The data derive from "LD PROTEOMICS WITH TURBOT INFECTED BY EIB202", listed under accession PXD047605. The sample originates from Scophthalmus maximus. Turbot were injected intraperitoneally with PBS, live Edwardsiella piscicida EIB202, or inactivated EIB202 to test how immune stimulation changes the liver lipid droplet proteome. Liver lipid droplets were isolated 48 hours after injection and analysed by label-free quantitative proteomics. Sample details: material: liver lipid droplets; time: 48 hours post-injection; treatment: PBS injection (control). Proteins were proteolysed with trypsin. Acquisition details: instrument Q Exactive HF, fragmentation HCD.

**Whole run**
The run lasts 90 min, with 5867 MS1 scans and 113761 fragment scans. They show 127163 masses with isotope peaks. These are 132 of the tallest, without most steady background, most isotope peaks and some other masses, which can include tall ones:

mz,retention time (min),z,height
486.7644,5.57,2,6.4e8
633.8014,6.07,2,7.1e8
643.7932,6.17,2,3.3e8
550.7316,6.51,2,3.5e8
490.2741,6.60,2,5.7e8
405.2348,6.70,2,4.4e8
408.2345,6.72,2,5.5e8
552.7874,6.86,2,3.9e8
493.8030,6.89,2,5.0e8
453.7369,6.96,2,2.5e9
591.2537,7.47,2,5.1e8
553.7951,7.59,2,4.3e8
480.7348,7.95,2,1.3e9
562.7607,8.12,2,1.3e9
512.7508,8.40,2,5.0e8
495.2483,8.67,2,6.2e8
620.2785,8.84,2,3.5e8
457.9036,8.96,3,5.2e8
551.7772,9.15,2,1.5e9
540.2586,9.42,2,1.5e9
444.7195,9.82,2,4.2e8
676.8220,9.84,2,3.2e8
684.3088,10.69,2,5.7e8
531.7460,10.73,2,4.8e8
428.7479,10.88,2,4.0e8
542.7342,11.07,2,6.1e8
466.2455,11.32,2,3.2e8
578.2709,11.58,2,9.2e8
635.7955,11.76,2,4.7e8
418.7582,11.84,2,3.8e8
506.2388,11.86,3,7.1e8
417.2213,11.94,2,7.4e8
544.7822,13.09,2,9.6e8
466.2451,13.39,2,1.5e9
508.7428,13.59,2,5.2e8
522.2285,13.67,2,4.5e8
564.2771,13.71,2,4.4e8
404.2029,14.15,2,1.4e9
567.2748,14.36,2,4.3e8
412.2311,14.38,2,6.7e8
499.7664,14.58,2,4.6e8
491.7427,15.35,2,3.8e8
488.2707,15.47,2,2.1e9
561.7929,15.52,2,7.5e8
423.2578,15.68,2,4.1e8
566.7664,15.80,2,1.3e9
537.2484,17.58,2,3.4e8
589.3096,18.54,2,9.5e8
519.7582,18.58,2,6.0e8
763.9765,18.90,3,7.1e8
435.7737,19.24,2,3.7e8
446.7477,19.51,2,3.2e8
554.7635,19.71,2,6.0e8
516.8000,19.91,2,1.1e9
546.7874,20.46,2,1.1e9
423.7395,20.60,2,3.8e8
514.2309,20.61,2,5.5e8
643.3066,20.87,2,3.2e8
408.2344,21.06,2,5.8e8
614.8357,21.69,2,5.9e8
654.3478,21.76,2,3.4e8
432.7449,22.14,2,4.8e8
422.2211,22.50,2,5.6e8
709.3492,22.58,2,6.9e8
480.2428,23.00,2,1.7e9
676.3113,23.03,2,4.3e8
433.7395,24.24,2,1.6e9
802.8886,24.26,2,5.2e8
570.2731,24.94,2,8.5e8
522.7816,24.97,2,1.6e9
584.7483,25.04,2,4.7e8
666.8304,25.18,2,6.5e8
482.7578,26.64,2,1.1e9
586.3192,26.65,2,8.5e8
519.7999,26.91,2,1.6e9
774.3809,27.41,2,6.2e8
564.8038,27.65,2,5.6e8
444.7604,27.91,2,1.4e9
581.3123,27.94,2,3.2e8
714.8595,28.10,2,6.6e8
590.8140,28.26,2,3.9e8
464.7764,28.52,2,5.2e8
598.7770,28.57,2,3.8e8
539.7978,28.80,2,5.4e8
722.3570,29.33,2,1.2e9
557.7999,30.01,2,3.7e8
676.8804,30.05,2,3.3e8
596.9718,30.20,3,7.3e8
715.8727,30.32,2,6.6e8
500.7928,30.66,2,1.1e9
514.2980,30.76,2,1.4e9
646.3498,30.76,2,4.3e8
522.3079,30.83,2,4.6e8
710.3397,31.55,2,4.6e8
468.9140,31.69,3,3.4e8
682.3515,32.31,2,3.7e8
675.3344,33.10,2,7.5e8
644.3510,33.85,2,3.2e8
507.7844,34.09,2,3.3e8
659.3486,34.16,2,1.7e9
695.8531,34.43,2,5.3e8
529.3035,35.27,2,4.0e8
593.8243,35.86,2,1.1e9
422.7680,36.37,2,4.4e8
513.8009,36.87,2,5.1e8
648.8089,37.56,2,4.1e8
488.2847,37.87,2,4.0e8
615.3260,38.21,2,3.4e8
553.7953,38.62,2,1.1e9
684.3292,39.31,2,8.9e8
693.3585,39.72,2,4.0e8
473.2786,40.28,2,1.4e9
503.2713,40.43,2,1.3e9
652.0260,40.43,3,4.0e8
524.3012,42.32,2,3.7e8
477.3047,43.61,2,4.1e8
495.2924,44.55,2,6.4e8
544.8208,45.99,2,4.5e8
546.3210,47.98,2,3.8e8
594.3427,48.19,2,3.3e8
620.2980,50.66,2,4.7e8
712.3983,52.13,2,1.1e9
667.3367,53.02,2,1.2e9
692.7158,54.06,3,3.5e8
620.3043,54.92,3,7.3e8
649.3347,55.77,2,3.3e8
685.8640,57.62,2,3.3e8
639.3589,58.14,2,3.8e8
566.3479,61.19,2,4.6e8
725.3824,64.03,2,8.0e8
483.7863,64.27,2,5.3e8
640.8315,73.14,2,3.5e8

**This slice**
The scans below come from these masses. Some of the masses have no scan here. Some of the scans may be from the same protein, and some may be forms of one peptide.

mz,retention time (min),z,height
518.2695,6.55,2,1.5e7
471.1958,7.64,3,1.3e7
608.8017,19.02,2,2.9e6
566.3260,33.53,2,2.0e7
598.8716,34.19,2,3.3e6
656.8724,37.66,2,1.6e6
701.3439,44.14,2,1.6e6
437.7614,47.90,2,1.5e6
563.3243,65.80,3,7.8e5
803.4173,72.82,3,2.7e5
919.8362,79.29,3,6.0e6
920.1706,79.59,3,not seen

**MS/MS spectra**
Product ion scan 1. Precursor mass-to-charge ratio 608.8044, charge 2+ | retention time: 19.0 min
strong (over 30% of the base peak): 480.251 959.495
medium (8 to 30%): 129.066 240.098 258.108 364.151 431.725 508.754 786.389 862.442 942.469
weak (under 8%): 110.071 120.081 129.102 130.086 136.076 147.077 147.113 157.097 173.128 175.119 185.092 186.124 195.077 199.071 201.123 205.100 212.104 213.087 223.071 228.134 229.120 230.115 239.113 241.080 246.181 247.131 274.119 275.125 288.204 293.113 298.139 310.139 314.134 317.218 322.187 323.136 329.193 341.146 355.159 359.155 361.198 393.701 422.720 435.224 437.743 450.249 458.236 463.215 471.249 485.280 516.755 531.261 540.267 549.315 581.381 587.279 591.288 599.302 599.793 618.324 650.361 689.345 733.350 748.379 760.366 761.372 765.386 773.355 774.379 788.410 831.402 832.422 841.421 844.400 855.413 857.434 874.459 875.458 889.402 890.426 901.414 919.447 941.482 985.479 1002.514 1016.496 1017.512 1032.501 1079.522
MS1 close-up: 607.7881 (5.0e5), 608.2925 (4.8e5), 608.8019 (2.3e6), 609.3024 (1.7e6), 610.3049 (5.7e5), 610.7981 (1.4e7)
Proposed sequence: EQPPDTVQFR
Estimated confidence: very strong
Source protein: Large ribosomal subunit protein uL23m (MRPL23, A0A8D3AAG5)
Fragment ions:
mz,ion
175.119,y1
322.187,y2
450.249,y3
549.315,y4
650.361,y5
765.386,y6
862.442,y7
431.725,y7(2+)
959.495,y8
480.251,y8(2+)
258.108,b2
355.159,b3
422.720,y7-18(2+)
941.482,y8-18
942.469,y8-17
471.249,y8-18(2+)
240.098,b2-18
241.080,b2-17
230.115,a2
599.793,p-18(2+)
173.128,TV-28 internal
185.092,PD-28 internal
201.123,TV internal
213.087,PD internal
228.134,VQ internal
310.139,PPD internal
314.134,PDT internal
120.081,imm F

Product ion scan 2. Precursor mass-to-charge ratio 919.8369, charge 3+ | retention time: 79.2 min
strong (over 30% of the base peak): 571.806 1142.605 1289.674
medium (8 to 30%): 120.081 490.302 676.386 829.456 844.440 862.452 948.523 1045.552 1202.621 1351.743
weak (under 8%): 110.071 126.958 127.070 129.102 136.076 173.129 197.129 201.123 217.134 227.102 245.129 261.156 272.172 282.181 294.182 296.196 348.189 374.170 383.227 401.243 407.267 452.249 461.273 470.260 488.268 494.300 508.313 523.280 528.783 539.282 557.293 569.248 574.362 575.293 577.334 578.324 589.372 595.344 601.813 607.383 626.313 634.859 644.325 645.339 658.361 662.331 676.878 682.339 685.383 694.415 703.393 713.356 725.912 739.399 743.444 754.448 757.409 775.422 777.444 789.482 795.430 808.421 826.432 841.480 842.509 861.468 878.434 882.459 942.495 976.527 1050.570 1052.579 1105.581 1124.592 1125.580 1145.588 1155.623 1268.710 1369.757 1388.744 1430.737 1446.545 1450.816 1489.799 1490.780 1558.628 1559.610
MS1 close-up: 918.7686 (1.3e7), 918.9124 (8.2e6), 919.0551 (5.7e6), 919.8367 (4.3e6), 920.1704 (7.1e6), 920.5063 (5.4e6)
Proposed sequence: LSVTSSSLSPPVLTVFPPSSAELLSNK
Estimated confidence: very strong
Source protein: Ig-like domain-containing protein (A0A8D3CCD4)
Fragment ions:
mz,ion
261.156,y2
348.189,y3
461.273,y4
574.362,y5
703.393,y6
861.468,y8
1045.552,y10
523.280,y10(2+)
1142.605,y11
571.806,y11(2+)
1289.674,y12
645.339,y12(2+)
1388.744,y13
1489.799,y14
948.523,y18(2+)
201.123,b2
401.243,b4
488.268,b5
662.331,b7
775.422,b8
862.452,b9
1155.623,b12
1268.710,b13
1369.757,b14
129.102,y1-18
685.383,y6-18
1124.592,y11-18
1125.580,y11-17
282.181,b3-18
383.227,b4-18
470.260,b5-18
557.293,b6-18
644.325,b7-18
757.409,b8-18
844.440,b9-18
1351.743,b14-18
1450.816,b15-18
173.129,a2
197.129,PV internal
217.134,FP-28 internal
245.129,FP internal
294.182,PPV internal
407.267,PPVL internal
508.313,PPVLT internal
607.383,PPVLTV internal
120.081,imm F

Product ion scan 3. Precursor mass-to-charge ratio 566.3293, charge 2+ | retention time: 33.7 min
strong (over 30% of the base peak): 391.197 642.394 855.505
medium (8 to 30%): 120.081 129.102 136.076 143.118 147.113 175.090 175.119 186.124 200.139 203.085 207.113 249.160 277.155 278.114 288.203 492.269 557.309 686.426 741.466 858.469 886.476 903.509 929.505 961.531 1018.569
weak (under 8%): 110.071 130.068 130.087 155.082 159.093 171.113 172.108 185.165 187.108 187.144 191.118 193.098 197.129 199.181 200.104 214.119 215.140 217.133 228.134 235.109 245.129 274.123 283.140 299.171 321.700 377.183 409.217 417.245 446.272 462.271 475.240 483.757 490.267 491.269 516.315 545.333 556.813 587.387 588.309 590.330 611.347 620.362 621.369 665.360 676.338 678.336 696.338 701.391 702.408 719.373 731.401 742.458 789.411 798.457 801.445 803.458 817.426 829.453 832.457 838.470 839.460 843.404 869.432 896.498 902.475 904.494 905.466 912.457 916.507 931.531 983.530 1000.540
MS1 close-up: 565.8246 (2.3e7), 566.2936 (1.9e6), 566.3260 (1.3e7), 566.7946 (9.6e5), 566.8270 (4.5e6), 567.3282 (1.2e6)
Proposed sequence: IYNVPVGTIR
Estimated confidence: very strong
Source protein: Large ribosomal subunit protein uL23m (MRPL23, A0A8D3AAG5)
Fragment ions:
mz,ion
175.119,y1
288.203,y2
446.272,y4
642.394,y6
321.700,y6(2+)
741.466,y7
855.505,y8
1018.569,y9
277.155,b2
391.197,b3
490.267,b4
249.160,a2
462.271,a4
186.124,NV-28 internal
187.144,TI-28 internal
197.129,VP internal
214.119,NV internal
215.140,TI internal
278.114,YN internal
377.183,YNV internal
136.076,imm Y
Probable second peptide in the scan: FPGQLNADLR (2+), giving b2 245.129, y5 588.309, y6 701.391, y7 829.453, b8 843.404, y8 886.476, y9 983.530

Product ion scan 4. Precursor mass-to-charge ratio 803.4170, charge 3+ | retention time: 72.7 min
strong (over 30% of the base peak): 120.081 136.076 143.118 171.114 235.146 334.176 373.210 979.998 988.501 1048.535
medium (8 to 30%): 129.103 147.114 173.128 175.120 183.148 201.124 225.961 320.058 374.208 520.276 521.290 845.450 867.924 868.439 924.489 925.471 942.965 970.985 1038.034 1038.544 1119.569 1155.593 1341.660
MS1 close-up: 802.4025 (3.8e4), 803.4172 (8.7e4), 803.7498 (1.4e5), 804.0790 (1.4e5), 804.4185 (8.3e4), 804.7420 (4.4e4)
Proposed sequence: VAYVQLAQGHTFTFPDIFPEK
Estimated confidence: strong
Source protein: Large ribosomal subunit protein uL23m (MRPL23, A0A8D3AAG5)
Fragment ions:
mz,ion
147.114,y1
373.210,y3
520.276,y4
845.450,y7
1341.660,y11
867.924,y15(2+)
988.501,y17(2+)
1038.034,y18(2+)
1119.569,y19(2+)
171.114,b2
334.176,b3
129.103,y1-18
979.998,y17-17(2+)
143.118,a2
120.081,imm F
136.076,imm Y
1038.544,y18(2+) M+1

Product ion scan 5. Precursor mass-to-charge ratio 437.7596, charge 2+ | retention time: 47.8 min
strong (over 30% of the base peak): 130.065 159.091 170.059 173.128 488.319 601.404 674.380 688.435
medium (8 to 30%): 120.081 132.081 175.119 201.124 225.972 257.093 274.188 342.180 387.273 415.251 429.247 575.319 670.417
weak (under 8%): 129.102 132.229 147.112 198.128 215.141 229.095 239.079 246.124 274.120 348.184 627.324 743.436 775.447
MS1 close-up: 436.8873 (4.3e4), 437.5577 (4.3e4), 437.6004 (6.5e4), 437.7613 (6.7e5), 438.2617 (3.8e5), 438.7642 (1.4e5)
Proposed sequence: WSLTLVR
Estimated confidence: very strong
Source protein: Large ribosomal subunit protein uL23m (MRPL23, A0A8D3AAG5)
Fragment ions:
mz,ion
175.119,y1
274.188,y2
387.273,y3
488.319,y4
601.404,y5
688.435,y6
274.120,b2
246.124,a2
429.247,p-17(2+)
173.128,SL-28 internal
201.124,SL internal
215.141,LT internal
159.091,imm W

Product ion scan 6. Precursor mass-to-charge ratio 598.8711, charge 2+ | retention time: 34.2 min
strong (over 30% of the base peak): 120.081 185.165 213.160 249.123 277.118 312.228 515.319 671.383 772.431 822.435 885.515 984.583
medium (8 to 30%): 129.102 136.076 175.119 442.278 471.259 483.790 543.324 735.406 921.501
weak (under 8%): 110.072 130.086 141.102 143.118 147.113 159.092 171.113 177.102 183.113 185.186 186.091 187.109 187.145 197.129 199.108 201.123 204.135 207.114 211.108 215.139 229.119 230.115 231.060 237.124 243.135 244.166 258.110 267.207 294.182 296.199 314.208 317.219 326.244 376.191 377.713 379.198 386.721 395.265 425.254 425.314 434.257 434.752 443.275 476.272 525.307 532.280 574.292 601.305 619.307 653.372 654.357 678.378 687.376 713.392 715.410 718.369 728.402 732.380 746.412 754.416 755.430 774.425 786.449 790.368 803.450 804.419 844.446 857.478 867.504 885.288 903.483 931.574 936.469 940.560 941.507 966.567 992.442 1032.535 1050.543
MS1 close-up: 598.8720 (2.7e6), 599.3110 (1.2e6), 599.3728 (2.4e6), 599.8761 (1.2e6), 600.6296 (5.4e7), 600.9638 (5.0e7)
Proposed sequence: VIVLTQTPAVR
Estimated confidence: very strong
Source protein: Ig-like domain-containing protein (A0A8D3CCD4)
Fragment ions:
mz,ion
175.119,y1
442.278,y4
543.324,y5
671.383,y6
772.431,y7
386.721,y7(2+)
885.515,y8
984.583,y9
213.160,b2
312.228,b3
425.314,b4
425.254,y4-17
653.372,y6-18
654.357,y6-17
754.416,y7-18
377.713,y7-18(2+)
867.504,y8-18
434.257,y8-18(2+)
434.752,y8-17(2+)
966.567,y9-18
483.790,y9-18(2+)
185.165,a2
143.118,AV-28 internal
171.113,AV internal
187.145,LT-28 internal
197.129,LT-18 internal
199.108,TP internal
215.139,LT internal
230.115,TQ internal
296.199,VLT-18 internal
314.208,VLT internal
326.244,IVL internal

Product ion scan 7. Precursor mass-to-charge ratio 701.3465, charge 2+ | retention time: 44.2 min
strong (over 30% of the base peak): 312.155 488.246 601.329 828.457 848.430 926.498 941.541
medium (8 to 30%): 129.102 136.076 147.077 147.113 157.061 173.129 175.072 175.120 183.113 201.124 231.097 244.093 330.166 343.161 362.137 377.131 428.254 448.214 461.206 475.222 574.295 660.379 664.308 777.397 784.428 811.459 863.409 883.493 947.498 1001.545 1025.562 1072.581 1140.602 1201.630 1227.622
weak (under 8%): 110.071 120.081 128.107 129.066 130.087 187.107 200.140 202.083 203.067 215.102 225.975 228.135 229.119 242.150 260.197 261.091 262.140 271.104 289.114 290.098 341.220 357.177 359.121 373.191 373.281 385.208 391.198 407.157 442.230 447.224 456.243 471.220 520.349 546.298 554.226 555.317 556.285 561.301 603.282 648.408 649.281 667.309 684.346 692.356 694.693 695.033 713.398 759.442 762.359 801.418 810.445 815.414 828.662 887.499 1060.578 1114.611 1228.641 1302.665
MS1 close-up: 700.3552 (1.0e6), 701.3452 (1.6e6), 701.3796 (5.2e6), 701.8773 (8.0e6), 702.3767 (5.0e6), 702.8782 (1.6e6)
Proposed sequence: SSSDVDYQFIIK
Estimated confidence: very strong
Source protein: Ig-like domain-containing protein (A0A8D3CCD4)
Fragment ions:
mz,ion
147.113,y1
260.197,y2
373.281,y3
520.349,y4
648.408,y5
926.498,y7
1025.562,y8
1140.602,y9
1227.622,y10
175.072,b2
377.131,b4
129.102,y1-18
130.087,y1-17
157.061,b2-18
244.093,b3-18
359.121,b4-18
147.077,a2
290.098,SSD internal
407.157,DYQ internal
554.226,DYQF internal
120.081,imm F
136.076,imm Y
Probable second peptide in the scan: VTEMLQVLPSER (2+), giving y1 175.120, b2 201.124, b3 330.166, b4 461.206, y4 488.246, b5 574.295, y5 601.329, b7 801.418, y7 828.457, y8 941.541, y9 1072.581, y10 1201.630, y11 1302.665

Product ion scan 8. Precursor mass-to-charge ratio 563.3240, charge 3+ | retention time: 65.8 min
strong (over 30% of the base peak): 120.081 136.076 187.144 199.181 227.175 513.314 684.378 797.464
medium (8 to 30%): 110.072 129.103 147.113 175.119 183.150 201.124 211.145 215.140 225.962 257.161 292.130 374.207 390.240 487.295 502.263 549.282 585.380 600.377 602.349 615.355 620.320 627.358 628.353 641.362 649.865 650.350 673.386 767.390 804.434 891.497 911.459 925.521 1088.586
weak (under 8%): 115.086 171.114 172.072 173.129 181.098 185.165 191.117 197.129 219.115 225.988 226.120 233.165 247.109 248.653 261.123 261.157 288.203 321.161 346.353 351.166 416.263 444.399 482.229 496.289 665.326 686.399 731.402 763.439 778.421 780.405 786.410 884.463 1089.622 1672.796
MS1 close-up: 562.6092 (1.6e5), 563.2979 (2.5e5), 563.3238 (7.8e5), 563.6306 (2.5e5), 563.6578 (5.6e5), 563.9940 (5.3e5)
Proposed sequence: LLYPLYQLGNPQLR
Estimated confidence: very strong
Source protein: a variant or close relative of Large ribosomal subunit protein uL23m (MRPL23, A0A8D3AAG5)
Fragment ions:
mz,ion
175.119,y1
288.203,y2
416.263,y3
513.314,y4
257.161,y4(2+)
627.358,y5
684.378,y6
797.464,y7
925.521,y8
1088.586,y9
649.865,y11(2+)
731.402,y12(2+)
227.175,b2
390.240,b3
487.295,b4
600.377,b5
763.439,b6
891.497,b7
496.289,y4-17
199.181,a2
171.114,LG internal
172.072,GN internal
183.150,PL-28 internal
211.145,PL internal
226.120,PQ internal
261.123,YP internal
292.130,YQ internal
374.207,LYP internal
502.263,PLYQ internal
615.355,PLYQL internal
136.076,imm Y

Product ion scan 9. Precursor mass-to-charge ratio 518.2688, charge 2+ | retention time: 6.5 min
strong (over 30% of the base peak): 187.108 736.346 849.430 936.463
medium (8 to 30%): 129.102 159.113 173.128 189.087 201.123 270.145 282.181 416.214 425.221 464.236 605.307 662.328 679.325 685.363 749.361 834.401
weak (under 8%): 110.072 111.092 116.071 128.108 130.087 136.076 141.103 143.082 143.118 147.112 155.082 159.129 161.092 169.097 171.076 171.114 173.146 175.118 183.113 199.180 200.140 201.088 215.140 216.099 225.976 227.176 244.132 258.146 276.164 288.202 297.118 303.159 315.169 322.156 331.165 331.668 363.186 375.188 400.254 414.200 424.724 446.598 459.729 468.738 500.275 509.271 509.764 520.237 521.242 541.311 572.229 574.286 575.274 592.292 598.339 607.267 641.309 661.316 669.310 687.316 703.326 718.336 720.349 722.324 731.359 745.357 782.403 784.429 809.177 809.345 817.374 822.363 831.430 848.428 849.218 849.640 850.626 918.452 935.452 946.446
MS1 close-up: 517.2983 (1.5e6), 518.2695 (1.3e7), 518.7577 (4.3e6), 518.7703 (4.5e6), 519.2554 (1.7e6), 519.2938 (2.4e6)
Proposed sequence: VSLGSQTSEK
Estimated confidence: very strong
Source protein: Ig-like domain-containing protein (A0A8D3CCD4)
Fragment ions:
mz,ion
147.112,y1
363.186,y3
464.236,y4
592.292,y5
679.325,y6
736.346,y7
849.430,y8
425.221,y8(2+)
936.463,y9
468.738,y9(2+)
187.108,b2
129.102,y1-18
130.087,y1-17
258.146,y2-18
574.286,y5-18
661.316,y6-18
331.165,y6-18(2+)
718.336,y7-18
416.214,y8-18(2+)
918.452,y9-18
459.729,y9-18(2+)
169.097,b2-18
282.181,b3-18
159.113,a2
143.118,LG-28 internal
161.092,TS-28 internal
171.076,TS-18 internal
171.114,LG internal
189.087,TS internal
216.099,SQ internal
Probable second peptide in the scan: VTNLSEDTR (2+), giving y1 175.118, b2 201.123, b3 315.169, y4 520.237, y5 607.267, y6 720.349, y7 834.401

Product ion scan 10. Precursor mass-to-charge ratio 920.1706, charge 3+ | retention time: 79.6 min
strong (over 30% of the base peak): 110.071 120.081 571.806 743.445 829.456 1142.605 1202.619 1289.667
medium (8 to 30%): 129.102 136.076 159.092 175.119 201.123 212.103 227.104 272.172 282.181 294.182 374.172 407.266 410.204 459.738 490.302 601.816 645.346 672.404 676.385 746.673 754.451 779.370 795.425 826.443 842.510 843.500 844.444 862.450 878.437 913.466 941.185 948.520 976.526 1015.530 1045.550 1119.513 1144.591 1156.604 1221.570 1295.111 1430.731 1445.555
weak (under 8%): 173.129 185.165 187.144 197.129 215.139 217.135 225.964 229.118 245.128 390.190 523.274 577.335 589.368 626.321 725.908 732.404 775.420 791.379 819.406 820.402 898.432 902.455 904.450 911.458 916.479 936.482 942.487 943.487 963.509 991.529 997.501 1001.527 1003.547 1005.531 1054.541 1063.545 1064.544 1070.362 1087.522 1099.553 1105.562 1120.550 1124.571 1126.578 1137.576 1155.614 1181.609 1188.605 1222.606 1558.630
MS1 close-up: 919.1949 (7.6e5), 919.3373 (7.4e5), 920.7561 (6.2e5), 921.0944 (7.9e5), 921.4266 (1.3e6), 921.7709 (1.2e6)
Proposed sequence: LSVTSSSLSPPVLTVFPPSSAELLSNK picked at isotope +1
Estimated confidence: strong
Source protein: Ig-like domain-containing protein (A0A8D3CCD4)
Fragment ions:
mz,ion
1045.550,y10
523.274,y10(2+)
1142.605,y11
571.806,y11(2+)
1289.667,y12
645.346,y12(2+)
948.520,y18(2+)
201.123,b2
775.420,b8
862.450,b9
1155.614,b12
129.102,y1-18
282.181,b3-18
844.444,b9-18
173.129,a2
294.182,PPV internal
407.266,PPVL internal
120.081,imm F

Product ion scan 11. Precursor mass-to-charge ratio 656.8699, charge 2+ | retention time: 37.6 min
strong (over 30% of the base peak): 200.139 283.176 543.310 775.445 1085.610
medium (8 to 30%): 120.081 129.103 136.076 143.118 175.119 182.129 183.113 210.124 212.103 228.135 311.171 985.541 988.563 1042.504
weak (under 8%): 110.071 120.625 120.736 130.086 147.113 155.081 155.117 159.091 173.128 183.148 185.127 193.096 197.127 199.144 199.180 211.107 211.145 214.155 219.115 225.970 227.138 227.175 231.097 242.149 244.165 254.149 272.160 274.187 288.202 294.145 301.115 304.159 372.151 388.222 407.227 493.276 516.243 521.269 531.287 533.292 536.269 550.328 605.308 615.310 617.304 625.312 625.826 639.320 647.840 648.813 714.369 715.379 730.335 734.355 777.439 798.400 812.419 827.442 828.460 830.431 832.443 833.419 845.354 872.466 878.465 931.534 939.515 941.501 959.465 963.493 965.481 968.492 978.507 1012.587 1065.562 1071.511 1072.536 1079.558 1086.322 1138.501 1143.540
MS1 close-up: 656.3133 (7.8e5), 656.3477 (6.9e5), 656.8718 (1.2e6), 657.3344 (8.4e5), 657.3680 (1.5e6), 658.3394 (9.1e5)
Proposed sequence: QVPGGVPQYVLR
Estimated confidence: very strong
Source protein: Ig-like domain-containing protein (A0A8D3CCD4)
Fragment ions:
mz,ion
175.119,y1
288.202,y2
550.328,y4
775.445,y6
388.222,y6(2+)
931.534,y8
988.563,y9
1085.610,y10
543.310,y10(2+)
228.135,b2
210.124,b2-18
211.107,b2-17
521.269,b6-17
200.139,a2
155.081,PG internal
197.127,VP internal
212.103,PGG internal
254.149,VPG internal
311.171,VPGG internal
136.076,imm Y

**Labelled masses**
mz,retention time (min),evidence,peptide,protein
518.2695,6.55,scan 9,VSLGSQTSEK,Ig-like domain-containing protein (A0A8D3CCD4)
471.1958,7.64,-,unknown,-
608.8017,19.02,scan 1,EQPPDTVQFR,MRPL23
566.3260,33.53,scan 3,IYNVPVGTIR,MRPL23
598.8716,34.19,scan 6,VIVLTQTPAVR,Ig-like domain-containing protein (A0A8D3CCD4)
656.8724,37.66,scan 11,QVPGGVPQYVLR,Ig-like domain-containing protein (A0A8D3CCD4)
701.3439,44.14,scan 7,SSSDVDYQFIIK,Ig-like domain-containing protein (A0A8D3CCD4)
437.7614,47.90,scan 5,WSLTLVR,MRPL23
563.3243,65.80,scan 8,LLYPLYQLGNPQLR,a variant or close relative of MRPL23
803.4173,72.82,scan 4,VAYVQLAQGHTFTFPDIFPEK,MRPL23
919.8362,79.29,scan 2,LSVTSSSLSPPVLTVFPPSSAELLSNK,Ig-like domain-containing protein (A0A8D3CCD4)
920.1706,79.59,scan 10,LSVTSSSLSPPVLTVFPPSSAELLSNK picked at isotope +1,Ig-like domain-containing protein (A0A8D3CCD4)

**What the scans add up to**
- Scans 1, 3, 4, 5 and 8: 5 peptides of Large ribosomal subunit protein uL23m (MRPL23, A0A8D3AAG5) or of its close relatives.
- Scans 2, 6, 7, 9, 10 and 11: 5 peptides of Ig-like domain-containing protein (A0A8D3CCD4). These scans cover residues 18-28, 55-66, 73-84, 116-142 and 207-216 of its 227 residues.